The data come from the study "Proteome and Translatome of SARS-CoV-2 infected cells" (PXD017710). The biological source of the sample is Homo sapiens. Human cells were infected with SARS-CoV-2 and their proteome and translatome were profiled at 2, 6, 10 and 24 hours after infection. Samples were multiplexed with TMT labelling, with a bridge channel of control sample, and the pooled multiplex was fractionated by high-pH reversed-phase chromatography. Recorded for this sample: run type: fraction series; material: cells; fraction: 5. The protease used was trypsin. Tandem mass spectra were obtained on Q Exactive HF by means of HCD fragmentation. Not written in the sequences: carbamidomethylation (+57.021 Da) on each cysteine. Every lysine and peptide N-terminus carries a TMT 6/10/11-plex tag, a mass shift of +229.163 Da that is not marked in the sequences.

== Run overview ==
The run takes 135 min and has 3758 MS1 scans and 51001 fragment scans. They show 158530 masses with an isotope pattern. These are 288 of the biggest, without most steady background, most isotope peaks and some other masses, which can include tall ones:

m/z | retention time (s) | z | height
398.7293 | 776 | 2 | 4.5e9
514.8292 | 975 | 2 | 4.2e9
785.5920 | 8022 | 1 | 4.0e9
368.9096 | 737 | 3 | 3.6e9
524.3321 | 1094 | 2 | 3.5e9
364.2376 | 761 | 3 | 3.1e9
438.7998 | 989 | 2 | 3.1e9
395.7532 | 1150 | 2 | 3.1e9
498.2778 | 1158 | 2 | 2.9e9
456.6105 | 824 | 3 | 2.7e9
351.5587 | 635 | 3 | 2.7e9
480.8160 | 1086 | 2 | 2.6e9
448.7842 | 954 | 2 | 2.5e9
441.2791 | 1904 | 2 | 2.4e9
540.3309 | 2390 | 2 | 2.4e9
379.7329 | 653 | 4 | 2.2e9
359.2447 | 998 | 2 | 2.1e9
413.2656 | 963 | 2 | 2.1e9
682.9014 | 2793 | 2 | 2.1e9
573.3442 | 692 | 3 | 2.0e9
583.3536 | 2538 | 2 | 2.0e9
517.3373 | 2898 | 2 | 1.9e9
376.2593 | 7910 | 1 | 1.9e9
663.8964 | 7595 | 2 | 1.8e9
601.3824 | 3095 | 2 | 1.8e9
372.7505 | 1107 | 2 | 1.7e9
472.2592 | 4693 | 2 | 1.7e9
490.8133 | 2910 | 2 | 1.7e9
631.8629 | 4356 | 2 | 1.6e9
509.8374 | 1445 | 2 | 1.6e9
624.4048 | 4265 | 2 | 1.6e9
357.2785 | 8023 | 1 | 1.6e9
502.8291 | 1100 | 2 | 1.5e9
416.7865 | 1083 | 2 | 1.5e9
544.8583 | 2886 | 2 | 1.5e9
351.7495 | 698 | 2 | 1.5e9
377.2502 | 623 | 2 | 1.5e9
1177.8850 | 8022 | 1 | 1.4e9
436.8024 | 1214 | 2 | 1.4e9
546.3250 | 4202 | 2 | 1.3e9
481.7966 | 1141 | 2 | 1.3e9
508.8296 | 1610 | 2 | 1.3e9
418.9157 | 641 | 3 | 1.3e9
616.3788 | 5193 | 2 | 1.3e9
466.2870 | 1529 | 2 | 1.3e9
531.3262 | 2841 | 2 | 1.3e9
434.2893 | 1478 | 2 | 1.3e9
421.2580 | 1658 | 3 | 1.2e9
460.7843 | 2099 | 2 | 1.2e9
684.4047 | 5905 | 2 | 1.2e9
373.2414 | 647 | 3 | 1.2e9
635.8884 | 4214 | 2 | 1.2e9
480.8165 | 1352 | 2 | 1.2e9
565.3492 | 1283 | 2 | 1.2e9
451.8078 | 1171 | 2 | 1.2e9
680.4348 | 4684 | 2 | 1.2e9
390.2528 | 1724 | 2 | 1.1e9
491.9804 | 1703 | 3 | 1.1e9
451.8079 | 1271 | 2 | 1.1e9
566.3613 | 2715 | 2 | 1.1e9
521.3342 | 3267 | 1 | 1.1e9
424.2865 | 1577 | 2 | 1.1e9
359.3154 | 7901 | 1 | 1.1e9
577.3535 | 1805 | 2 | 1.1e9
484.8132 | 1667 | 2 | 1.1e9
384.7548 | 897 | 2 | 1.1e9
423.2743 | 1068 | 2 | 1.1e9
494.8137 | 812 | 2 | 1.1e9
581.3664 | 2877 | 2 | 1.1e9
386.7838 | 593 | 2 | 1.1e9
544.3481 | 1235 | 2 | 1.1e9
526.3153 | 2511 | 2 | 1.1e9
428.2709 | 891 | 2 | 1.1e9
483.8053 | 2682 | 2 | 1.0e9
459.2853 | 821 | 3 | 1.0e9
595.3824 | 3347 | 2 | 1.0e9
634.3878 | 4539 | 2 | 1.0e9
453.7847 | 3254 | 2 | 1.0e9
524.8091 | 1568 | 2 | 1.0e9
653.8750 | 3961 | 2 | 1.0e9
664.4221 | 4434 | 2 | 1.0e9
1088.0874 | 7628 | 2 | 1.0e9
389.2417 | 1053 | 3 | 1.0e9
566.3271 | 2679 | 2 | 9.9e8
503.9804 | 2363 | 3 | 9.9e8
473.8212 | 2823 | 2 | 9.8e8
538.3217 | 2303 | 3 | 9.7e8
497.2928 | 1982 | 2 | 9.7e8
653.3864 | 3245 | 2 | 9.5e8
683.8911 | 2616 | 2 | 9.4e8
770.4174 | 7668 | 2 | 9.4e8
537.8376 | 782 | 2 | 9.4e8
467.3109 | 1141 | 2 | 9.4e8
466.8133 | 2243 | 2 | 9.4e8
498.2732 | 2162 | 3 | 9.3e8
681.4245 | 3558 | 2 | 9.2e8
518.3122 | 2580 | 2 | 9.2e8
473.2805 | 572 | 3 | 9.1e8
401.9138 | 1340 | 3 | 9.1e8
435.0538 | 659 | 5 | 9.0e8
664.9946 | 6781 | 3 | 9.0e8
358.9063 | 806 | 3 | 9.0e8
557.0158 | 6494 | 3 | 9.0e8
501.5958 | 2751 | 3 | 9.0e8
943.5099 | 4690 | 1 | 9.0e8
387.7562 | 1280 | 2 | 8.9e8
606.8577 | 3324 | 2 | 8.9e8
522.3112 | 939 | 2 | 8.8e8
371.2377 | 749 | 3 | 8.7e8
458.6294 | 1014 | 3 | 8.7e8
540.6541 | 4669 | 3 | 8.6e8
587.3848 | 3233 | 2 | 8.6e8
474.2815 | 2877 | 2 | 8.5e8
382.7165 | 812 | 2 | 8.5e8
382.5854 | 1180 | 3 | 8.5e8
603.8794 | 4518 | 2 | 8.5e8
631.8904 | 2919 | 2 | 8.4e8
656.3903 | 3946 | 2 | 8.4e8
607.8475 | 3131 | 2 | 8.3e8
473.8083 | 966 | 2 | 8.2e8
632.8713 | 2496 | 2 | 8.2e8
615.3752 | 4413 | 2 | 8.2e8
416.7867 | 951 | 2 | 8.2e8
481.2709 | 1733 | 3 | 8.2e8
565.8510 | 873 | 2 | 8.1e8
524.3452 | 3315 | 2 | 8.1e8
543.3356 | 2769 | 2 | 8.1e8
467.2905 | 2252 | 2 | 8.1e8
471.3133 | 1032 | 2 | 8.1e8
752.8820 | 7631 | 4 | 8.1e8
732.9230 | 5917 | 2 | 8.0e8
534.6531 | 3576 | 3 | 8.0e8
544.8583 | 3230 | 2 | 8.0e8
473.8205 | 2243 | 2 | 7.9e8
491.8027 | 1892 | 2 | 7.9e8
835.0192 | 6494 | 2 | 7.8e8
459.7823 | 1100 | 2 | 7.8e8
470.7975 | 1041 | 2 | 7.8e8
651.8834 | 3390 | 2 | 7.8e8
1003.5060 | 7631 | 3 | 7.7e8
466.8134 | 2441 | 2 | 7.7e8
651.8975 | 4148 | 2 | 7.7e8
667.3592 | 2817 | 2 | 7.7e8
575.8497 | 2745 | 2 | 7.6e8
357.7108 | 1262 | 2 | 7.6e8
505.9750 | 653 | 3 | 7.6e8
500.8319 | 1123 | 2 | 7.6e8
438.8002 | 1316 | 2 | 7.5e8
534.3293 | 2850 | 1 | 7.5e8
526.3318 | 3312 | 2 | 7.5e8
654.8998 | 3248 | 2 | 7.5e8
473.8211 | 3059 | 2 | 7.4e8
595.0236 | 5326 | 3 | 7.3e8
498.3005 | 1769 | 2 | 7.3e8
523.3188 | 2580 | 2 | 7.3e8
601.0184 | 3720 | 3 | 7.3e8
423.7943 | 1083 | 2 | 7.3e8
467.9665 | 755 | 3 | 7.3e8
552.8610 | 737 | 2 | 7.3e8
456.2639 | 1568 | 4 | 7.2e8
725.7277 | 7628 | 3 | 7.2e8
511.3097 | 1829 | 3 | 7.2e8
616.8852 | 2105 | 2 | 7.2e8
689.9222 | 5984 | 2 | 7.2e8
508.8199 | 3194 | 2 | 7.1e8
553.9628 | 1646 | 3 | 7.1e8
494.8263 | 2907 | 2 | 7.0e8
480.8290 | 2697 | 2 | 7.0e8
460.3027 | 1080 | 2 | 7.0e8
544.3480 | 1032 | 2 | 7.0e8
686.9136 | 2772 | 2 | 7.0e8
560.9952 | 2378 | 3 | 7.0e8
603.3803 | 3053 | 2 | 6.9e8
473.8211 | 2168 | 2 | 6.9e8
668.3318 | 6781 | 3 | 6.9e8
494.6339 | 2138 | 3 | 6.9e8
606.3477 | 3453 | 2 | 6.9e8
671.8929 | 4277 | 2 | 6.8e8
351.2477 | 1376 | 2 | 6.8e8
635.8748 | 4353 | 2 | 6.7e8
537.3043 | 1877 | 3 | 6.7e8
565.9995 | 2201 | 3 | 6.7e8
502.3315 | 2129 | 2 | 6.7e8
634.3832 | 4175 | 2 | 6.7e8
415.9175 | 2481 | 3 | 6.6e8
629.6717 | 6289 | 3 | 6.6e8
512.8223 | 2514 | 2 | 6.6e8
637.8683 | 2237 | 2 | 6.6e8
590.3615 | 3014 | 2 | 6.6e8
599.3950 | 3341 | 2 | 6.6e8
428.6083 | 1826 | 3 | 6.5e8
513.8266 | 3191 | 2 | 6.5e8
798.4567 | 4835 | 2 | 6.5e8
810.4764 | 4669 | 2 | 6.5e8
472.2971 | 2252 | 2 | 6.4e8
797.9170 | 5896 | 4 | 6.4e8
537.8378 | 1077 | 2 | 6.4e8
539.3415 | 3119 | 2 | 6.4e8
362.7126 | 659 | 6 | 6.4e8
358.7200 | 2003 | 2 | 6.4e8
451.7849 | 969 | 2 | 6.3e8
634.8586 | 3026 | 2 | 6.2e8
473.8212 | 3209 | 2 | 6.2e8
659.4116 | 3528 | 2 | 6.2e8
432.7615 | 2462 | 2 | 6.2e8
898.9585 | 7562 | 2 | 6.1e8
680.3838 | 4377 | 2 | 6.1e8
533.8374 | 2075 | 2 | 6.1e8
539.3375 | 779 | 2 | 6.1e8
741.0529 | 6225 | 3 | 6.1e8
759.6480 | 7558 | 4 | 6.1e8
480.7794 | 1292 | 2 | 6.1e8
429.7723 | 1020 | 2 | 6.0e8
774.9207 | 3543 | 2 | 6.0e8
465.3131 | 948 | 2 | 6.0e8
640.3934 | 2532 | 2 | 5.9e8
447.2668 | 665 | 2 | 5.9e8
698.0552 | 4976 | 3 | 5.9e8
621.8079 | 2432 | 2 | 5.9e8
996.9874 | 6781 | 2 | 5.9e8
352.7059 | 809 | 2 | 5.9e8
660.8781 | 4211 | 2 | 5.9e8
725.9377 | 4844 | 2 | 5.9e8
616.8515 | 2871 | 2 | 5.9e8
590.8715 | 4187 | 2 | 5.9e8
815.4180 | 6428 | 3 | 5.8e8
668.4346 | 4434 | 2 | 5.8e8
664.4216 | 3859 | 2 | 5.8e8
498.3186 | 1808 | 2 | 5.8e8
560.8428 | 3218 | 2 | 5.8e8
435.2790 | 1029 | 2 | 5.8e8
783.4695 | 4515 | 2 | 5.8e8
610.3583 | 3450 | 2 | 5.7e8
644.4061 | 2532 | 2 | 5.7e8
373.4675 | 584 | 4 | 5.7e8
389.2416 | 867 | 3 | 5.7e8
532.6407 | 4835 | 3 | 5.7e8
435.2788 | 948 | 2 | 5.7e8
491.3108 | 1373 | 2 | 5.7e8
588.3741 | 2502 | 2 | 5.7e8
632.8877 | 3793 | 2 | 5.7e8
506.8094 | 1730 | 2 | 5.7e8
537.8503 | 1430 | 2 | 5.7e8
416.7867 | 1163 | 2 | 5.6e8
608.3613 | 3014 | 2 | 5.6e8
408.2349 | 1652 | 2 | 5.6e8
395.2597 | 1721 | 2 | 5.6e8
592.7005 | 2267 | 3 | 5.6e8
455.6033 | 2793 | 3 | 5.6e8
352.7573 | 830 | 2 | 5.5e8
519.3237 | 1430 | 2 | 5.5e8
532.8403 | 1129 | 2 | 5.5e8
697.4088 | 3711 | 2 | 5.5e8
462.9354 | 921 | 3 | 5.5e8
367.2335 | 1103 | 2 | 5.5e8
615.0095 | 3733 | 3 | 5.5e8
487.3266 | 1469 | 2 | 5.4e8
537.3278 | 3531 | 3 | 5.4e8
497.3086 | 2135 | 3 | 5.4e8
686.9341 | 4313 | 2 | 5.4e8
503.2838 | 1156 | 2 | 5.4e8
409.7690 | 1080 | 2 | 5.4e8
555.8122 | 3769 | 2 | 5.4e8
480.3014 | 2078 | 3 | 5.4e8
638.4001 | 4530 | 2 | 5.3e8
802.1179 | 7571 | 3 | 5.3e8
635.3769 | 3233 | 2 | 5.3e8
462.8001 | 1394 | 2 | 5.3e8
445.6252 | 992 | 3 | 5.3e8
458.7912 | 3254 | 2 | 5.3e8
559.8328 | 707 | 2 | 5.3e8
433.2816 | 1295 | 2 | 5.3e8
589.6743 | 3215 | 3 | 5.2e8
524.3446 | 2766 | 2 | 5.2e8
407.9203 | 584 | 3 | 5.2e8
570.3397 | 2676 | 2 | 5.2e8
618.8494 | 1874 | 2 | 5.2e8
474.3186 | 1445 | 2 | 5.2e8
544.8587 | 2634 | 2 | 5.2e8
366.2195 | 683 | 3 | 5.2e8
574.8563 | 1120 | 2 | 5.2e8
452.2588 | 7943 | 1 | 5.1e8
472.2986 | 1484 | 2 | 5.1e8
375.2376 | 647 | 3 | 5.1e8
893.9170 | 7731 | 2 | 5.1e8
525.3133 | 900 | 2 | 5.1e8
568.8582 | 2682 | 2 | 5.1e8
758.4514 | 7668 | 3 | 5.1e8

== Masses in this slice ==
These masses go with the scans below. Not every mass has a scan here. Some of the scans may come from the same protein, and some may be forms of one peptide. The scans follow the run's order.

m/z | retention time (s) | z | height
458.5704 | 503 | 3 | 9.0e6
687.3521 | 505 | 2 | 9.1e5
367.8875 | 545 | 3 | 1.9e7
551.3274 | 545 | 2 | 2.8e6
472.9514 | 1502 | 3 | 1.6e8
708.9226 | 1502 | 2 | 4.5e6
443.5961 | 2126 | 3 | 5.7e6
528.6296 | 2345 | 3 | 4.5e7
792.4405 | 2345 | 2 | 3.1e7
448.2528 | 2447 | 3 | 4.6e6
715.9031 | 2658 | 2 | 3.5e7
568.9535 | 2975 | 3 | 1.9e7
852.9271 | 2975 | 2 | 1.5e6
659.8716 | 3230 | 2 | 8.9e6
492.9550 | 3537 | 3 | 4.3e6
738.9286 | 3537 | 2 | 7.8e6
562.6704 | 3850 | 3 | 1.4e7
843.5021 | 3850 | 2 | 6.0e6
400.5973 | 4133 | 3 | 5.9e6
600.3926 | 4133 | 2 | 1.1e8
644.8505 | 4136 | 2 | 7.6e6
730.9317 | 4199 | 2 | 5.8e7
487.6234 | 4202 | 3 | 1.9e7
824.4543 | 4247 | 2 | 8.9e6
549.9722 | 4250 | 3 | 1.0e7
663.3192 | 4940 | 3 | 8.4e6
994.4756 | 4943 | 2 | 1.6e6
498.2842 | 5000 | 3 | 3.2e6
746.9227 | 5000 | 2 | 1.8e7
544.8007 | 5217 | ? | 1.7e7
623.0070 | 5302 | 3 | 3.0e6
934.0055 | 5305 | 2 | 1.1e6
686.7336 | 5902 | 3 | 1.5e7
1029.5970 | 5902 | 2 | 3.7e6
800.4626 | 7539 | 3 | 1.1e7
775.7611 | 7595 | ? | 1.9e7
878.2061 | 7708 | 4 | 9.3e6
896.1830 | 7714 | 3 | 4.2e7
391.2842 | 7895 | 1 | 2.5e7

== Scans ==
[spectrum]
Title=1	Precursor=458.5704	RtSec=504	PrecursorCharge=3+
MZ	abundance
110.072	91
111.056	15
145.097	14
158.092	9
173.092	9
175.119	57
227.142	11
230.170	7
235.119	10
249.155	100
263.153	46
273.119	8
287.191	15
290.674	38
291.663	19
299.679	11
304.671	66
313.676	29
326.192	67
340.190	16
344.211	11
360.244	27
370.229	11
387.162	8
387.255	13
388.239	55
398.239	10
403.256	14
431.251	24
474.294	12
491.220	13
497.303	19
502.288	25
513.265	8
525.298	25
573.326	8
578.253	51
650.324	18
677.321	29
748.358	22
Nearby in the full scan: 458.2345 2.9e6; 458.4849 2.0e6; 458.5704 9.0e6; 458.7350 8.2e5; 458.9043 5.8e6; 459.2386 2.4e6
Fragment assignments:
* 175.12 = y1 +R
* 491.22 = y4 +SND
* 578.25 = y5 +S
* 677.32 = y6 +V
* 748.36 = y7 +A
* 287.19 = b1 +G
* 388.24 = b2 +T
* 525.30 = b3 +H
* 263.15 = b3++
* 313.68 = b4++ +T
* 158.09 = y1-NH3
* 273.12 = y2-NH3
* 387.16 = y3-NH3
* 370.23 = b2-H2O
* 304.67 = b4-H2O++
* 340.19 = b5-H2O++
* 360.24 = a2
* 497.30 = a3
* 145.10 = int TA-CO
* 173.09 = int TA
* 110.07 = immonium H
* 230.17 = cleaved tag
Top candidate: GTHTAVSSNDR, 0.99
Source protein: Endoplasmic reticulum aminopeptidase 1 (ERAP1, Q9NZ08)

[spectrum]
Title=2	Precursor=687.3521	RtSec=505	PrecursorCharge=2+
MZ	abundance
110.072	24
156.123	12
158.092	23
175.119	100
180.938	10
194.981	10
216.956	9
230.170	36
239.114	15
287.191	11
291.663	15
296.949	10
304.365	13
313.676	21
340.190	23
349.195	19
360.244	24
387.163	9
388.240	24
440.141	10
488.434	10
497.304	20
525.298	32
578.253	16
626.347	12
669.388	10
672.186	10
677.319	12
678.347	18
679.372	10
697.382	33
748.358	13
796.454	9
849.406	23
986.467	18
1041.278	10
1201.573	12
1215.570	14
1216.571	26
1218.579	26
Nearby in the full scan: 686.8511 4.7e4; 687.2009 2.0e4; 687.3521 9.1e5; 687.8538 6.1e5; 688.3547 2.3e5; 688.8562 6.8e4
The same neutral mass as scan 1, at another charge and at about the same time. Shared peaks include that scan's b1, b2, b3, y1, y5, y6 and y7.
Fragment assignments:
* 175.12 = y1 +R
* 578.25 = y5
* 677.32 = y6 +V
* 748.36 = y7 +A
* 849.41 = y8 +T
* 986.47 = y9 +H
* 287.19 = b1 +G
* 388.24 = b2 +T
* 525.30 = b3 +H
* 626.35 = b4 +T
* 697.38 = b5 +A
* 349.20 = b5++
* 796.45 = b6 +V
* 158.09 = y1-NH3
* 387.16 = y3-NH3
* 679.37 = b5-H2O
* 340.19 = b5-H2O++
* 360.24 = a2
* 497.30 = a3
* 669.39 = a5
* 678.35 = precursor-H2O++
* 239.11 = int TH
* 110.07 = immonium H
* 230.17 = cleaved tag
Top candidate: GTHTAVSSNDR, 0.99
Source protein: Endoplasmic reticulum aminopeptidase 1 (ERAP1, Q9NZ08)

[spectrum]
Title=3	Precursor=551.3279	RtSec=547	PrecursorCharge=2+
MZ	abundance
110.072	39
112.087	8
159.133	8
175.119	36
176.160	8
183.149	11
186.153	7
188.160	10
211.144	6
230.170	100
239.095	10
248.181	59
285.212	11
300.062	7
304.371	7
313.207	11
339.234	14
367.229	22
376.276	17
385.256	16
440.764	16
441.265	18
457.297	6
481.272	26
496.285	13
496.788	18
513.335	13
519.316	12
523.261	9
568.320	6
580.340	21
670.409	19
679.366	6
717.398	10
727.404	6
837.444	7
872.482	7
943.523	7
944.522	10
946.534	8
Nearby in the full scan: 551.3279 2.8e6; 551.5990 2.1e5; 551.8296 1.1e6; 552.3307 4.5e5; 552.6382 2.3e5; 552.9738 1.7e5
Fragment assignments:
* 175.12 = y1 +R
* 385.26 = y3 +PL
* 367.23 = b1 +H
* 481.27 = b2 +N
* 580.34 = b3 +V
* 717.40 = b4 +H
* 339.23 = a1
* 110.07 = immonium H
* 112.09 = immonium R-NH3
* 230.17 = cleaved tag
Top candidate: HNVHPLR, 0.95
Source protein: Solute carrier family 35 member F6 (SLC35F6, Q8N357)

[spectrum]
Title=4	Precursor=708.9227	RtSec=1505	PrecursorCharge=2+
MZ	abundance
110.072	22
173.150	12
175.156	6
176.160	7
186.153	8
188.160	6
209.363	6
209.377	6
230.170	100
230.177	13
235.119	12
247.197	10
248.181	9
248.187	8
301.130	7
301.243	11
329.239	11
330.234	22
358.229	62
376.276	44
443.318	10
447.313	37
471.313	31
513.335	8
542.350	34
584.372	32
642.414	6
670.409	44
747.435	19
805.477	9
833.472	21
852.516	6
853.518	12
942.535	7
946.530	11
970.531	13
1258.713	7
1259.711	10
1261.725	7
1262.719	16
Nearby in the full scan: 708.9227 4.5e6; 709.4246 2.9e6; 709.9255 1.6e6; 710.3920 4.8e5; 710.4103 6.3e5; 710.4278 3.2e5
Fragment assignments:
* 376.28 = y1 +K
* 447.31 = y2 +A
* 584.37 = y3 +H
* 747.44 = y4 +Y
* 946.53 = y6 +AQ
* 358.23 = b1 +Q
* 471.31 = b2 +L
* 542.35 = b3 +A
* 670.41 = b4 +Q
* 833.47 = b5 +Y
* 970.53 = b6 +H
* 330.23 = a1
* 443.32 = a2
* 642.41 = a4
* 805.48 = a5
* 942.54 = a6
* 301.13 = int YH
* 110.07 = immonium H
* 230.17 = cleaved tag
Top candidate: QLAQYHAK, 0.99
Source protein: 26S proteasome non-ATPase regulatory subunit 2 (PSMD2, Q13200)

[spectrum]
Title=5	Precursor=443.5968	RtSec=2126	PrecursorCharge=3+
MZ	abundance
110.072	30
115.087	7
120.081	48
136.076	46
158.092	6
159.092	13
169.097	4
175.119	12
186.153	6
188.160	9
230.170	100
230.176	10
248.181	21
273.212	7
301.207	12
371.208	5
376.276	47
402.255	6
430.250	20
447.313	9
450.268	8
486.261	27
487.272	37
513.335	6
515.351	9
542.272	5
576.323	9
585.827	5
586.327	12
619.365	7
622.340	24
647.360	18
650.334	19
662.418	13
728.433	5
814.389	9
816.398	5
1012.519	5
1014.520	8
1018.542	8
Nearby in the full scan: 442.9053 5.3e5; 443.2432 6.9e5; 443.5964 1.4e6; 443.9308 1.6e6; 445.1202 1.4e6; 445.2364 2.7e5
Fragment assignments:
* 376.28 = y1 +K
* 450.27 = y5++
* 301.21 = b1 +A
* 430.25 = b2 +E
* 487.27 = b3 +G
* 650.33 = b4 +Y
* 515.35 = y2-NH3
* 662.42 = y3-NH3
* 273.21 = a1
* 402.26 = a2
* 622.34 = a4
* 120.08 = immonium F
* 136.08 = immonium Y
* 230.17 = cleaved tag
Top candidate: AEGYFRK, 0.98
Source protein: Endoplasmic reticulum aminopeptidase 1 (ERAP1, Q9NZ08) (or a close relative)

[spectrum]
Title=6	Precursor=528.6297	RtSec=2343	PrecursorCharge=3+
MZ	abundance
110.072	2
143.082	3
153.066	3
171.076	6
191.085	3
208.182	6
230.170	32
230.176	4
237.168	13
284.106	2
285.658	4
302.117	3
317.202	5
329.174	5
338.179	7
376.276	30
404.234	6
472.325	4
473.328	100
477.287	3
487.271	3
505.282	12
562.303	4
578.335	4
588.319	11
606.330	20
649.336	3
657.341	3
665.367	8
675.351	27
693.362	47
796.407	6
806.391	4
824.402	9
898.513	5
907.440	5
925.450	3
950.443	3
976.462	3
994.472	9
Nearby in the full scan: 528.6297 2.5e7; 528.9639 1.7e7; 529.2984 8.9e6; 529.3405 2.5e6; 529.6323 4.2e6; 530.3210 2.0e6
Fragment assignments:
* 376.28 = y1 +K
* 473.33 = y2 +P
* 237.17 = y2++
* 317.20 = b1 +S
* 404.23 = b2 +S
* 505.28 = b3 +T
* 606.33 = b4 +T
* 693.36 = b5 +S
* 824.40 = b6 +M
* 925.45 = b7 +T
* 487.27 = b3-H2O
* 588.32 = b4-H2O
* 675.35 = b5-H2O
* 806.39 = b6-H2O
* 907.44 = b7-H2O
* 994.47 = b8-H2O
* 477.29 = a3
* 578.34 = a4
* 665.37 = a5
* 796.41 = a6
* 230.17 = cleaved tag
Top candidate: SSTTSMTSVPK, 0.99
Source protein: 26S proteasome non-ATPase regulatory subunit 2 (PSMD2, Q13200)

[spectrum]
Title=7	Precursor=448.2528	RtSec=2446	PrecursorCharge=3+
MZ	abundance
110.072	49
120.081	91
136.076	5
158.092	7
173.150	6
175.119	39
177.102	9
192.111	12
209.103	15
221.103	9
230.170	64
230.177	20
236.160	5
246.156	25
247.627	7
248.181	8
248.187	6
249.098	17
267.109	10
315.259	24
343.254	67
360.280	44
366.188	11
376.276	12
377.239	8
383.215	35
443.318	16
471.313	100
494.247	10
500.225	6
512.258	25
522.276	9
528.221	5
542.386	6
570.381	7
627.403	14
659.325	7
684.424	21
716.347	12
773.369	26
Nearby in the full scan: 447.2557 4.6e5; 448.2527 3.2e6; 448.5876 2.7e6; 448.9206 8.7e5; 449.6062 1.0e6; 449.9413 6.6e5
Fragment assignments:
* 175.12 = y1 +R
* 246.16 = y2 +A
* 383.22 = y3 +H
* 192.11 = y3++
* 512.26 = y4 +E
* 659.33 = y5 +F
* 716.35 = y6 +G
* 773.37 = y7 +G
* 343.25 = b1 +L
* 471.31 = b2 +Q
* 570.38 = b3 +V
* 627.40 = b4 +G
* 684.42 = b5 +G
* 158.09 = y1-NH3
* 366.19 = y3-NH3
* 494.25 = y4-H2O
* 247.63 = y4-H2O++
* 315.26 = a1
* 443.32 = a2
* 542.39 = a3
* 209.10 = int HA
* 249.10 = int EH-H2O
* 267.11 = int EH
* 110.07 = immonium H
* 120.08 = immonium F
* 230.17 = cleaved tag
Top candidate: LQVGGFEHAR, 0.99
Source protein: Mitochondrial thiamine pyrophosphate carrier (SLC25A19, Q9HC21)

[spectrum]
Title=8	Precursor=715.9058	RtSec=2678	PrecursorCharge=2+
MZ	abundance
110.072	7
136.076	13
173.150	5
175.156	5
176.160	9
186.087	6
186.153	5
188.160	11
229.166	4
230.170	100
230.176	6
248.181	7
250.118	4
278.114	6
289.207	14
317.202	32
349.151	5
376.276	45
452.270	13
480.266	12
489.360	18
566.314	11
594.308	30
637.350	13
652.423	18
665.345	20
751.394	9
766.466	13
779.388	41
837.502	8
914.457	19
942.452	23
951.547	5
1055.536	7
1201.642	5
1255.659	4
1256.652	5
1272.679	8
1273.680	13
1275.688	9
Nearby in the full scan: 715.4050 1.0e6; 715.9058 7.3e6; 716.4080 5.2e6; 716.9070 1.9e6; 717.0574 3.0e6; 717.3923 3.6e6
Fragment assignments:
* 376.28 = y1 +K
* 489.36 = y2 +I
* 652.42 = y3 +Y
* 766.47 = y4 +N
* 837.50 = y5 +A
* 951.55 = y6 +N
* 317.20 = b1 +S
* 480.27 = b2 +Y
* 594.31 = b3 +N
* 665.35 = b4 +A
* 779.39 = b5 +N
* 942.45 = b6 +Y
* 1055.54 = b7 +I
* 289.21 = a1
* 452.27 = a2
* 566.31 = a3
* 637.35 = a4
* 751.39 = a5
* 914.46 = a6
* 186.09 = int NA
* 250.12 = int YN-CO
* 278.11 = int YN
* 349.15 = int YNA
* 136.08 = immonium Y
* 230.17 = cleaved tag
Top candidate: SYNANYIK, 0.99
Source protein: Galactocerebrosidase (GALC, P54803)

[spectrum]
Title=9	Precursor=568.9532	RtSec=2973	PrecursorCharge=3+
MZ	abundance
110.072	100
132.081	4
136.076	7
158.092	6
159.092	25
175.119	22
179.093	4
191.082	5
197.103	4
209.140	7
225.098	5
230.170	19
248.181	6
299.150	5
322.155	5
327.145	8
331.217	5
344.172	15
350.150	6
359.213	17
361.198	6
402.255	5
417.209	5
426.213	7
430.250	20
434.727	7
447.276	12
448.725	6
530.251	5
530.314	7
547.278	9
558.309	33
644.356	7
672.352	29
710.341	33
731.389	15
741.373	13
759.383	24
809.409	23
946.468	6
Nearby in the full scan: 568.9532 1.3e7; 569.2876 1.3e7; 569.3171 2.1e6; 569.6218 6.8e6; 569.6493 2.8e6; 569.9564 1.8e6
Fragment assignments:
* 175.12 = y1 +R
* 361.20 = y2 +W
* 547.28 = y3 +W
* 710.34 = y4 +Y
* 809.41 = y5 +V
* 946.47 = y6 +H
* 359.21 = b1 +E
* 430.25 = b2 +A
* 558.31 = b3 +Q
* 672.35 = b4 +N
* 759.38 = b5 +S
* 448.73 = b6++ +H
* 158.09 = y1-NH3
* 344.17 = y2-NH3
* 530.25 = y3-NH3
* 741.37 = b5-H2O
* 331.22 = a1
* 402.26 = a2
* 530.31 = a3
* 644.36 = a4
* 731.39 = a5
* 197.10 = int SH-CO
* 225.10 = int SH
* 322.16 = int YW-CO
* 350.15 = int YW
* 110.07 = immonium H
* 136.08 = immonium Y
* 159.09 = immonium W
* 230.17 = cleaved tag
Top candidate: EAQNSHVYWWR, 0.99
Source protein: Polymerase delta-interacting protein 2 (POLDIP2, Q9Y2S7)

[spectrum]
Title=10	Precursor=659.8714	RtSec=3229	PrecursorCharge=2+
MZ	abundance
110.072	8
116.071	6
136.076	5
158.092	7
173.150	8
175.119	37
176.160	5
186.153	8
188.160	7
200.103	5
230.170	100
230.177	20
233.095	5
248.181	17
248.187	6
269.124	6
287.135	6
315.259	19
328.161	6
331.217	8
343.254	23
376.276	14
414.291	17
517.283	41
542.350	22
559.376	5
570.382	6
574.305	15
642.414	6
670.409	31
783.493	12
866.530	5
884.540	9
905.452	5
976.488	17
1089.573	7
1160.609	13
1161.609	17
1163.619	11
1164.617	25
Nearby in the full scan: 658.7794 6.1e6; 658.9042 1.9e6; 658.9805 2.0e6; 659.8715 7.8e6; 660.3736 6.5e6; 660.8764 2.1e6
Fragment assignments:
* 175.12 = y1 +R
* 905.45 = y7
* 976.49 = y8 +A
* 343.25 = b1 +L
* 414.29 = b2 +A
* 542.35 = b3 +Q
* 670.41 = b4 +Q
* 783.49 = b5 +L
* 884.54 = b6 +T
* 158.09 = y1-NH3
* 287.14 = y2-NH3
* 866.53 = b6-H2O
* 315.26 = a1
* 642.41 = a4
* 328.16 = int AQQ
* 230.17 = cleaved tag
Top candidate: LAQQLTMER, 0.99
Source protein: Protein NOXP20 (FAM114A1, Q8IWE2)

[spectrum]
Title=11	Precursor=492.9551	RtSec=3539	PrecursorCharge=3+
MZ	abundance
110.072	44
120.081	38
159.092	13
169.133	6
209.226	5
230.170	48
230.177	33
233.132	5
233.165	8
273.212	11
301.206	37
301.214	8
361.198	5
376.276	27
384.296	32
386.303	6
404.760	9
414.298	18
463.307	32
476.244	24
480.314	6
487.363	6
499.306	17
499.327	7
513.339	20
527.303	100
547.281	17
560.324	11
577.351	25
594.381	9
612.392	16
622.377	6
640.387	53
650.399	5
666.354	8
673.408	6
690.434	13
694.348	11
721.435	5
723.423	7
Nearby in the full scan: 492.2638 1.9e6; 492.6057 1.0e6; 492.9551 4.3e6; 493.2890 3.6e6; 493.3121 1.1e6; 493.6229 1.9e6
Fragment assignments:
* 376.28 = y1 +K
* 463.31 = y2 +S
* 577.35 = y3 +N
* 690.43 = y4 +L
* 301.21 = b1 +A
* 527.30 = b3 +PE
* 640.39 = b4 +I
* 560.32 = y3-NH3
* 673.41 = y4-NH3
* 622.38 = b4-H2O
* 723.42 = b5-CH4SO
* 273.21 = a1
* 499.31 = a3
* 612.39 = a4
* 230.17 = cleaved tag
Top candidate: APEIM[Oxidation]LNSK, 0.99
Source protein: Mitogen-activated protein kinase 1 (MAPK1, P28482) (or a close relative)

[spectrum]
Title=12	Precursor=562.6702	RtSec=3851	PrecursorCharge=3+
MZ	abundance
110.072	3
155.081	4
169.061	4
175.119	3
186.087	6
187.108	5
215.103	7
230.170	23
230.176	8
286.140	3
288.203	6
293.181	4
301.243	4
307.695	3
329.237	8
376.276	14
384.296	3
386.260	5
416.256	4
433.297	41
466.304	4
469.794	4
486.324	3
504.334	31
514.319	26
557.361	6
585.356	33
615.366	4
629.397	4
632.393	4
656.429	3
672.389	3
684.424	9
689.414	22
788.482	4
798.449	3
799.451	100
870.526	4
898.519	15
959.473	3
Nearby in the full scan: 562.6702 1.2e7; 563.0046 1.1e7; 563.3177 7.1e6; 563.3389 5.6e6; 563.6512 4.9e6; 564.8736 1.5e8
Fragment assignments:
* 376.28 = y1 +K
* 433.30 = y2 +G
* 504.33 = y3 +A
* 632.39 = y4 +Q
* 689.41 = y5 +G
* 788.48 = y6 +V
* 329.24 = b1 +V
* 386.26 = b2 +G
* 514.32 = b3 +Q
* 585.36 = b4 +A
* 684.42 = b5 +V
* 799.45 = b6 +D
* 898.52 = b7 +V
* 615.37 = y4-NH3
* 672.39 = y5-NH3
* 870.53 = y7-NH3
* 301.24 = a1
* 486.32 = a3
* 557.36 = a4
* 656.43 = a5
* 186.09 = int GQ
* 187.11 = int VD-CO
* 215.10 = int VD
* 286.14 = int AVD
* 230.17 = cleaved tag
Top candidate: VGQAVDVVGQAGK, 0.99
Source protein: 26S proteasome non-ATPase regulatory subunit 2 (PSMD2, Q13200)

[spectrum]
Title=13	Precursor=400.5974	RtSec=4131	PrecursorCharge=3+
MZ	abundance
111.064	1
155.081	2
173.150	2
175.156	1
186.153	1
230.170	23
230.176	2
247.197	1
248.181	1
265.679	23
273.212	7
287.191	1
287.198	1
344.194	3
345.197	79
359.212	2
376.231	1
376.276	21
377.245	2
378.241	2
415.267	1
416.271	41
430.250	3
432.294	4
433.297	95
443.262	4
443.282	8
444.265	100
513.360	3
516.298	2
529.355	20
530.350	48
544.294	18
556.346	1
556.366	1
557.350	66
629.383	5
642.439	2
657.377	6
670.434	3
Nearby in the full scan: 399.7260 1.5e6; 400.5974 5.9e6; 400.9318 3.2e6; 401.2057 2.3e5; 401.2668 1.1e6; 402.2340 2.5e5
Fragment assignments:
* 376.28 = y1 +K
* 433.30 = y2 +G
* 530.35 = y3 +P
* 265.68 = y3++
* 345.20 = b1 +D
* 444.27 = b2 +V
* 557.35 = b3 +L
* 670.43 = b4 +I
* 416.27 = a2
* 529.36 = a3
* 642.44 = a4
* 155.08 = int PG
* 230.17 = cleaved tag
Top candidate: DVLIPGK, 0.99
Source protein: Endoplasmic reticulum resident protein 44 (ERP44, Q9BS26)

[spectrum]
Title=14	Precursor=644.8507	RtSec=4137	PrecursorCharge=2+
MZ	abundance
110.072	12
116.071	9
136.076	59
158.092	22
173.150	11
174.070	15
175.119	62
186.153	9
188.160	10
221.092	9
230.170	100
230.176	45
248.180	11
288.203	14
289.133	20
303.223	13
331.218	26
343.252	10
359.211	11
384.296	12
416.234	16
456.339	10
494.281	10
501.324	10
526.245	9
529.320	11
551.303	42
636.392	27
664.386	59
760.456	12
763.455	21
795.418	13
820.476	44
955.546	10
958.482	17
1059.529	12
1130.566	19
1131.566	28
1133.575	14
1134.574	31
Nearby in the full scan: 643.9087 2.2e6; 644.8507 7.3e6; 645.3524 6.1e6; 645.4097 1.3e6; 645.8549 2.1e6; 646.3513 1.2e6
Fragment assignments:
* 175.12 = y1 +R
* 526.25 = y4 +GYM
* 795.42 = y7 +GLV
* 958.48 = y8 +Y
* 331.22 = b1 +T
* 494.28 = b2 +Y
* 551.30 = b3 +G
* 664.39 = b4 +L
* 763.46 = b5 +V
* 820.48 = b6 +G
* 158.09 = y1-NH3
* 289.13 = y2-NH3
* 303.22 = a1
* 636.39 = a4
* 221.09 = int YG
* 136.08 = immonium Y
* 230.17 = cleaved tag
Top candidate: TYGLVGYMR, 0.99
Source protein: NEDD8-activating enzyme E1 regulatory subunit (NAE1, Q13564)

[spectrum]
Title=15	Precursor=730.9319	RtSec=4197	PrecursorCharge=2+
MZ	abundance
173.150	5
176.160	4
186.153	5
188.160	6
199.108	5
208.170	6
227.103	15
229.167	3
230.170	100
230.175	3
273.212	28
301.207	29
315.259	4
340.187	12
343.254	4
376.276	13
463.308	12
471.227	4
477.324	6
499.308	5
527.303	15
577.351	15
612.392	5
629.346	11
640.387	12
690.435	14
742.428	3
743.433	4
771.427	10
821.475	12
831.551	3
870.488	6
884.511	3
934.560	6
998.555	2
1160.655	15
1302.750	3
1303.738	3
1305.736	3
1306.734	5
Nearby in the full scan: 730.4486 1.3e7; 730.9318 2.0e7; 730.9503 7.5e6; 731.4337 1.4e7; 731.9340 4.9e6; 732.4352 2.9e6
Against scan 11, the neutral mass is about 15.99 Da lighter. Shared peaks include that scan's b1, b3, b4, y1, y2, y3 and y4.
Fragment assignments:
* 376.28 = y1 +K
* 463.31 = y2 +S
* 577.35 = y3 +N
* 690.44 = y4 +L
* 821.48 = y5 +M
* 934.56 = y6 +I
* 1160.66 = y8 +PE
* 301.21 = b1 +A
* 527.30 = b3 +PE
* 640.39 = b4 +I
* 771.43 = b5 +M
* 884.51 = b6 +L
* 998.56 = b7 +N
* 273.21 = a1
* 499.31 = a3
* 612.39 = a4
* 743.43 = a5
* 199.11 = int PE-CO
* 227.10 = int PE
* 340.19 = int PEI
* 471.23 = int PEIM
* 230.17 = cleaved tag
Top candidate: APEIMLNSK, 0.99
Source protein: Mitogen-activated protein kinase 1 (MAPK1, P28482) (or a close relative)
Further peaks fit a co-eluting peptide: INGDLQITK, charge 2, m/z 730.45; its peaks: y2 477.32, b4 629.35, b5 742.43, y5 831.55, b6 870.49

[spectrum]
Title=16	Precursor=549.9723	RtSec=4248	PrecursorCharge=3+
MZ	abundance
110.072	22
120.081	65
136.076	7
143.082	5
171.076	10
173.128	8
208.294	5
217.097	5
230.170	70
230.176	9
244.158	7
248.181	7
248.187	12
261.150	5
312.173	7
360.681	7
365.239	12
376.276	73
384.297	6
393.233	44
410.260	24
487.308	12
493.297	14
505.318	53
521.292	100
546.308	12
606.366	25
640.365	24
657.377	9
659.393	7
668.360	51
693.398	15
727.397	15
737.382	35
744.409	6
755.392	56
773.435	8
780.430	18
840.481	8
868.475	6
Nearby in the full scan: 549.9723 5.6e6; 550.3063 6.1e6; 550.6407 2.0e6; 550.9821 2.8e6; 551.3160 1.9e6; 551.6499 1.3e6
Fragment assignments:
* 376.28 = y1 +K
* 505.32 = y2 +E
* 606.37 = y3 +T
* 693.40 = y4 +S
* 780.43 = y5 +S
* 393.23 = b1 +Y
* 521.29 = b2 +Q
* 668.36 = b3 +F
* 755.39 = b4 +S
* 868.48 = b5 +L
* 487.31 = y2-H2O
* 244.16 = y2-H2O++
* 737.38 = b4-H2O
* 365.24 = a1
* 493.30 = a2
* 640.37 = a3
* 727.40 = a4
* 840.48 = a5
* 120.08 = immonium F
* 136.08 = immonium Y
* 230.17 = cleaved tag
Top candidate: YQFSLSSTEK, 0.99
Source protein: Endoplasmic reticulum aminopeptidase 1 (ERAP1, Q9NZ08)

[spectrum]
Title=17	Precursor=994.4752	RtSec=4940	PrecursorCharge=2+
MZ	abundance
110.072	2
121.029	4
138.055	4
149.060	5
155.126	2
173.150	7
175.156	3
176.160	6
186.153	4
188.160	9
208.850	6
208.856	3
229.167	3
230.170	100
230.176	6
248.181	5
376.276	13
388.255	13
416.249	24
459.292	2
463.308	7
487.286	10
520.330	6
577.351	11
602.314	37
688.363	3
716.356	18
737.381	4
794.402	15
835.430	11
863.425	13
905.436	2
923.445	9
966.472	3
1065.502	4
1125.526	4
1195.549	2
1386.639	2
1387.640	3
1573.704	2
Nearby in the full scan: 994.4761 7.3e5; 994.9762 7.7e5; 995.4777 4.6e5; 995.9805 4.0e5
Fragment assignments:
* 376.28 = y1 +K
* 463.31 = y2 +S
* 520.33 = y3 +G
* 577.35 = y4 +G
* 737.38 = y5 +C
* 794.40 = y6 +G
* 923.45 = y7 +E
* 1125.53 = y9 +MA
* 1386.64 = y11 +NF
* 416.25 = b1 +W
* 487.29 = b2 +A
* 602.31 = b3 +D
* 716.36 = b4 +N
* 863.43 = b5 +F
* 1065.50 = b7 +MA
* 905.44 = y7-H2O
* 388.26 = a1
* 459.29 = a2
* 688.36 = a4
* 835.43 = a5
* 230.17 = cleaved tag
* 1387.64 = y11 isotope
Top candidate: WADNFMAEGCGGSK, 0.99
Source protein: Solute carrier family 35 member F6 (SLC35F6, Q8N357)

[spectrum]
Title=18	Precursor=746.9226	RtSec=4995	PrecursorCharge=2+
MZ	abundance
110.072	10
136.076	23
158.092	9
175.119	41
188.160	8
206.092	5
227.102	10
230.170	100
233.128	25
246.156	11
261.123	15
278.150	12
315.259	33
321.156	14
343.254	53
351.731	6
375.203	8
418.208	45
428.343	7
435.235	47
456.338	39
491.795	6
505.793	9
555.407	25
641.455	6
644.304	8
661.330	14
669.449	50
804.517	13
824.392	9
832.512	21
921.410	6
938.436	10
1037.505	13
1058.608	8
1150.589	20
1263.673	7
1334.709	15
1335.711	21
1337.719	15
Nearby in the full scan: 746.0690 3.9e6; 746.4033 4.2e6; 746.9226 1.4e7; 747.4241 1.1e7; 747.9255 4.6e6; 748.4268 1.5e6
Fragment assignments:
* 175.12 = y1 +R
* 435.24 = y3 +PY
* 661.33 = y5 +PE
* 824.39 = y6 +Y
* 938.44 = y7 +N
* 1037.51 = y8 +V
* 1150.59 = y9 +L
* 343.25 = b1 +L
* 456.34 = b2 +L
* 555.41 = b3 +V
* 669.45 = b4 +N
* 832.51 = b5 +Y
* 1058.61 = b7 +PE
* 158.09 = y1-NH3
* 321.16 = y2-NH3
* 418.21 = y3-NH3
* 644.30 = y5-NH3
* 921.41 = y7-NH3
* 315.26 = a1
* 428.34 = a2
* 641.46 = a4
* 804.52 = a5
* 227.10 = int PE
* 233.13 = int YP-CO
* 261.12 = int YP
* 136.08 = immonium Y
* 230.17 = cleaved tag
Top candidate: LLVNYPEPYR, 0.99
Source protein: Galactocerebrosidase (GALC, P54803)

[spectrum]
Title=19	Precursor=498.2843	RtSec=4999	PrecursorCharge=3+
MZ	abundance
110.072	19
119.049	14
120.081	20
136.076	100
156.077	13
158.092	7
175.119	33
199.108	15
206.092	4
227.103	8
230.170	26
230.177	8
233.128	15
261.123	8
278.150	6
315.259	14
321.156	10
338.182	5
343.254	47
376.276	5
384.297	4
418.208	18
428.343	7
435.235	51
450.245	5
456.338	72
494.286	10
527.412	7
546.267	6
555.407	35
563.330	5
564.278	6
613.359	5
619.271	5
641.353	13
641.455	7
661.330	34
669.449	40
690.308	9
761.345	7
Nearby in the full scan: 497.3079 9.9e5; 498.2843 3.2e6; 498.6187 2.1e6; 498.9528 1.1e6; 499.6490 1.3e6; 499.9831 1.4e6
The same neutral mass as scan 18, in a different charge state and at about the same time. Shared peaks include scan 18's b1, b2, b3, b4, y1, y3 and y5.
Fragment assignments:
* 175.12 = y1 +R
* 338.18 = y2 +Y
* 435.24 = y3 +P
* 564.28 = y4 +E
* 661.33 = y5 +P
* 343.25 = b1 +L
* 456.34 = b2 +L
* 555.41 = b3 +V
* 669.45 = b4 +N
* 158.09 = y1-NH3
* 321.16 = y2-NH3
* 418.21 = y3-NH3
* 546.27 = y4-H2O
* 315.26 = a1
* 428.34 = a2
* 527.41 = a3
* 641.46 = a4
* 199.11 = int PE-CO
* 227.10 = int PE
* 233.13 = int YP-CO
* 261.12 = int YP
* 136.08 = immonium Y
* 230.17 = cleaved tag
Top candidate: LLVNYPEPYR, 0.99
Source protein: Galactocerebrosidase (GALC, P54803)

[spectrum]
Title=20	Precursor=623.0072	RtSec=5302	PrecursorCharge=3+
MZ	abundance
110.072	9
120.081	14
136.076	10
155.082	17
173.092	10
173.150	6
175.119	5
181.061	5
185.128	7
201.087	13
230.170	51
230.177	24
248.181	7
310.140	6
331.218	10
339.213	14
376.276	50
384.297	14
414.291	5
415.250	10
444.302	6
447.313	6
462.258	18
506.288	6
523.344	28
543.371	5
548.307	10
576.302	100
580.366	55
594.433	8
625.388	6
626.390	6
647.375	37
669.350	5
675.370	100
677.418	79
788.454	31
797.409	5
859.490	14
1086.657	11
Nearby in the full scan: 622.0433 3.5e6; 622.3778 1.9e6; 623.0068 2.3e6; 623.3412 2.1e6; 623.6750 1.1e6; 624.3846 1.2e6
Fragment assignments:
* 376.28 = y1 +K
* 523.34 = y2 +F
* 580.37 = y3 +G
* 677.42 = y4 +P
* 339.21 = y4++
* 331.22 = b1 +T
* 462.26 = b2 +M
* 576.30 = b3 +N
* 675.37 = b4 +V
* 788.45 = b5 +L
* 859.49 = b6 +A
* 548.31 = a3
* 647.38 = a4
* 155.08 = int PG
* 173.09 = int AE-CO
* 185.13 = int LA
* 201.09 = int AE
* 120.08 = immonium F
* 230.17 = cleaved tag
Top candidate: TMNVLAESDPGFK, 0.99
Source protein: Protein NOXP20 (FAM114A1, Q8IWE2)

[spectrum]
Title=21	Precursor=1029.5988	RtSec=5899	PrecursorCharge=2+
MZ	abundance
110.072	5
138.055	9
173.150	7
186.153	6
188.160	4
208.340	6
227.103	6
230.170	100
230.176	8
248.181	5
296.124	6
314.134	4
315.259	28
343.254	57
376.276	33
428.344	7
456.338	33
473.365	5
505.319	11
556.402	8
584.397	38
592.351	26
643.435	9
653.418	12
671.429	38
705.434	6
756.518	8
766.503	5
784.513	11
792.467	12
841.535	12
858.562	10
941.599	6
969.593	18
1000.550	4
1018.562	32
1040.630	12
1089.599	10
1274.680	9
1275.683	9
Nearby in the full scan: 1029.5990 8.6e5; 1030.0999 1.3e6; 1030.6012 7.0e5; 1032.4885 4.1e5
Fragment assignments:
* 376.28 = y1 +K
* 505.32 = y2 +E
* 592.35 = y3 +S
* 705.43 = y4 +I
* 792.47 = y5 +S
* 1018.56 = y7 +PE
* 1089.60 = y8 +A
* 1274.68 = y10 +GQ
* 343.25 = b1 +L
* 456.34 = b2 +L
* 584.40 = b3 +Q
* 671.43 = b4 +S
* 784.51 = b5 +I
* 841.54 = b6 +G
* 969.59 = b7 +Q
* 1040.63 = b8 +A
* 1000.55 = y7-H2O
* 653.42 = b4-H2O
* 766.50 = b5-H2O
* 315.26 = a1
* 428.34 = a2
* 556.40 = a3
* 643.44 = a4
* 756.52 = a5
* 941.60 = a7
* 227.10 = int PE
* 296.12 = int PES-H2O
* 314.13 = int PES
* 230.17 = cleaved tag
* 1275.68 = y10 isotope
Top candidate: LLQSIGQAPESISEK, 0.99
Source protein: NEDD8-activating enzyme E1 regulatory subunit (NAE1, Q13564)

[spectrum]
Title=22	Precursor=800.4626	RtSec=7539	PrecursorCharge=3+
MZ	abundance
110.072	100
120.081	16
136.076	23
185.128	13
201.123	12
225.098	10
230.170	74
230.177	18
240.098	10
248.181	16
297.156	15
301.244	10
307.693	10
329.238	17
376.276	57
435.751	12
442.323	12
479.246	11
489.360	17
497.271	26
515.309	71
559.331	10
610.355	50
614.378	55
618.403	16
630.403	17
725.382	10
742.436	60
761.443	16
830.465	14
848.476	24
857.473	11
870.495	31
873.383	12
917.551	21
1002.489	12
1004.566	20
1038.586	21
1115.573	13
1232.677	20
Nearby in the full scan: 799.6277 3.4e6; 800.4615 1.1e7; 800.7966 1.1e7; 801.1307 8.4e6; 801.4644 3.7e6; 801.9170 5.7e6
Fragment assignments:
* 376.28 = y1 +K
* 489.36 = y2 +I
* 618.40 = y3 +E
* 917.55 = y6 +ALD
* 329.24 = b1 +V
* 442.32 = b2 +I
* 630.40 = b4 +ST
* 761.44 = b5 +M
* 848.48 = b6 +S
* 1004.57 = b8 +VG
* 1232.68 = b10 +ID
* 830.47 = b6-H2O
* 301.24 = a1
* 110.07 = immonium H
* 230.17 = cleaved tag
Top candidate: VISTMSVGIDHLALDEIK, 0.99
Source protein: Glyoxylate reductase/hydroxypyruvate reductase (GRHPR, Q9UBQ7)

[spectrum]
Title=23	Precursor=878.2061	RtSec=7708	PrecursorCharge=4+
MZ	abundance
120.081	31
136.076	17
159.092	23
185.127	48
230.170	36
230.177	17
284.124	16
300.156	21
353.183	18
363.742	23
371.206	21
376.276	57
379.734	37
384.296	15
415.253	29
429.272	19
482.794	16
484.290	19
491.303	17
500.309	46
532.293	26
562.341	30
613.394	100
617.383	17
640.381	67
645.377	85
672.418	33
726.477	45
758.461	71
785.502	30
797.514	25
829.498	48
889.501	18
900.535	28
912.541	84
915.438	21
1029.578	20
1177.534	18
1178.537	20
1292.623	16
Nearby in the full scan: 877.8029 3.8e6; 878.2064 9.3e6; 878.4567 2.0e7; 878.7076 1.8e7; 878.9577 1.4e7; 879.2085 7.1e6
Fragment assignments:
* 376.28 = y1 +K
* 491.30 = y2 +D
* 562.34 = y3 +A
* 532.29 = b3 +STN
* 645.38 = b4 +L
* 758.46 = b5 +L
* 829.50 = b6 +A
* 900.54 = b7 +A
* 1029.58 = b8 +E
* 889.50 = y6-CH4SO
* 617.38 = a4
* 159.09 = immonium W
* 230.17 = cleaved tag
Top candidate: STNLLAAETASLEEQLQGWGEVMLM[Oxidation]ADK, 0.45; else STNLLAAETASLEEQLQGWGEVM[Oxidation]LMADK, 0.40
Source protein: ADP-ribosylation factor-like protein 6-interacting protein 1 (ARL6IP1, Q15041)

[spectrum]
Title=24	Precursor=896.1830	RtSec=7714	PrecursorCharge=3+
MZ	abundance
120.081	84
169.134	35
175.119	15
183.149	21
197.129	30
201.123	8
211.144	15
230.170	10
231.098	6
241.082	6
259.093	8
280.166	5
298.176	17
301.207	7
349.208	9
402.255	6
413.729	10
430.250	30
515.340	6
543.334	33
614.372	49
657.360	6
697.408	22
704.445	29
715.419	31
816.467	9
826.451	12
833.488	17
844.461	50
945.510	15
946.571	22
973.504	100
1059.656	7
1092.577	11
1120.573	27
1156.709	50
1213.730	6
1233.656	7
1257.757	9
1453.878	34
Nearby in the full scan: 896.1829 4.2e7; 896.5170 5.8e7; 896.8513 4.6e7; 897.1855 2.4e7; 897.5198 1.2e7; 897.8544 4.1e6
Fragment assignments:
* 175.12 = y1 +R
* 704.45 = y6
* 833.49 = y7 +E
* 946.57 = y8 +L
* 1059.66 = y9 +I
* 1156.71 = y10 +P
* 1257.76 = y11 +T
* 1453.88 = y13 +PV
* 301.21 = b1 +A
* 430.25 = b2 +E
* 543.33 = b3 +L
* 614.37 = b4 +A
* 715.42 = b5 +T
* 844.46 = b6 +E
* 973.50 = b7 +E
* 1120.57 = b8 +F
* 1233.66 = b9 +L
* 816.47 = y7-NH3
* 697.41 = b5-H2O
* 826.45 = b6-H2O
* 402.26 = a2
* 515.34 = a3
* 945.51 = a7
* 1092.58 = a8
* 169.13 = int PV-CO
* 183.15 = int LP-CO
* 197.13 = int PV
* 201.12 = int VT
* 211.14 = int LP
* 231.10 = int TE
* 241.08 = int EE-H2O
* 259.09 = int EE
* 280.17 = int PVT-H2O
* 298.18 = int PVT
* 657.36 = int PILEGF
* 120.08 = immonium F
* 230.17 = cleaved tag
Top candidate: AELATEEFLPVTPILEGFVILR, 0.99
Source protein: 26S proteasome non-ATPase regulatory subunit 2 (PSMD2, Q13200)

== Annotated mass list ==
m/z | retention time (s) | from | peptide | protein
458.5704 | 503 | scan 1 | GTHTAVSSNDR | ERAP1
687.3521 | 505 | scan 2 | GTHTAVSSNDR | ERAP1
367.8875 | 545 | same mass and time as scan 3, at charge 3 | HNVHPLR | SLC35F6
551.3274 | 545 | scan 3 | HNVHPLR | SLC35F6
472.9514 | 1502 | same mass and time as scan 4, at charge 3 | QLAQYHAK | PSMD2
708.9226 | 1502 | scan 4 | QLAQYHAK | PSMD2
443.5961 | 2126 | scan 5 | AEGYFRK | ERAP1 (or a close relative)
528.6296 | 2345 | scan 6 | SSTTSMTSVPK | PSMD2
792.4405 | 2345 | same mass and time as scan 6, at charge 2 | SSTTSMTSVPK | PSMD2
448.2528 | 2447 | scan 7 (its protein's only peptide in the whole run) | LQVGGFEHAR | SLC25A19 (rests on one peptide)
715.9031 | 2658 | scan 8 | SYNANYIK | GALC
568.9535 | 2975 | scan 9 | EAQNSHVYWWR | POLDIP2
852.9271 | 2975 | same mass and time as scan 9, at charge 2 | EAQNSHVYWWR | POLDIP2
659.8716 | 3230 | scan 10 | LAQQLTMER | FAM114A1
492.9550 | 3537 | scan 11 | APEIM[Oxidation]LNSK | MAPK1 (or a close relative)
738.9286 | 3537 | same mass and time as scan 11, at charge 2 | APEIM[Oxidation]LNSK | MAPK1 (or a close relative)
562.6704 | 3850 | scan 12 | VGQAVDVVGQAGK | PSMD2
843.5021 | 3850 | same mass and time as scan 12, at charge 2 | VGQAVDVVGQAGK | PSMD2
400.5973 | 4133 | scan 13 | DVLIPGK | ERP44
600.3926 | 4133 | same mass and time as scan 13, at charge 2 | DVLIPGK | ERP44
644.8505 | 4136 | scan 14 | TYGLVGYMR | NAE1
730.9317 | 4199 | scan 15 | APEIMLNSK | MAPK1 (or a close relative)
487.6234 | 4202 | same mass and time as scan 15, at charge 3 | APEIMLNSK | MAPK1 (or a close relative)
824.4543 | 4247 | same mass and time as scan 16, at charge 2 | YQFSLSSTEK | ERAP1
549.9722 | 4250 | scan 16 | YQFSLSSTEK | ERAP1
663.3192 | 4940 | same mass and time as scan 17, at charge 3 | WADNFMAEGCGGSK | SLC35F6
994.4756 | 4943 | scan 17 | WADNFMAEGCGGSK | SLC35F6
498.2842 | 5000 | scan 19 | LLVNYPEPYR | GALC
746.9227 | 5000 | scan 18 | LLVNYPEPYR | GALC
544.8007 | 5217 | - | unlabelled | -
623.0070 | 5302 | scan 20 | TMNVLAESDPGFK | FAM114A1
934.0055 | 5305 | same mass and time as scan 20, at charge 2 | TMNVLAESDPGFK | FAM114A1
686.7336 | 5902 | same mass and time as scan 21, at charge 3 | LLQSIGQAPESISEK | NAE1
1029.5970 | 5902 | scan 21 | LLQSIGQAPESISEK | NAE1
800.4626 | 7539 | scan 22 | VISTMSVGIDHLALDEIK | GRHPR
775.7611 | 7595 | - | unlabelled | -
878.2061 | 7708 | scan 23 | STNLLAAETASLEEQLQGWGEVMLM[Oxidation]ADK (site uncertain) | ARL6IP1
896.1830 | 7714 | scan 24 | AELATEEFLPVTPILEGFVILR | PSMD2
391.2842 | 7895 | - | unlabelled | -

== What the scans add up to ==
- Scans 1, 2, 5 and 16: 3 peptides of Endoplasmic reticulum aminopeptidase 1 (ERAP1, Q9NZ08). These scans cover residues 626-636, 747-753 and 789-798 of its 941 residues. 1 of the peptides could also come from a close relative.
- Scans 3 and 17: 2 peptides of Solute carrier family 35 member F6 (SLC35F6, Q8N357). These scans cover residues 27-40 and 204-210 of its 371 residues.
- Scans 4, 6, 12 and 24: 4 peptides of 26S proteasome non-ATPase regulatory subunit 2 (PSMD2, Q13200). These scans cover residues 84-94, 747-754, 846-858 and 880-901 of its 908 residues.
- Scans 8, 18 and 19: 2 peptides of Galactocerebrosidase (GALC, P54803). These scans cover residues 70-79 and 200-207 of its 685 residues.
- Scans 10 and 20: 2 peptides of Protein NOXP20 (FAM114A1, Q8IWE2). These scans cover residues 238-250 and 277-285 of its 563 residues.
- Scans 14 and 21: 2 peptides of NEDD8-activating enzyme E1 regulatory subunit (NAE1, Q13564). These scans cover residues 155-163 and 364-378 of its 534 residues.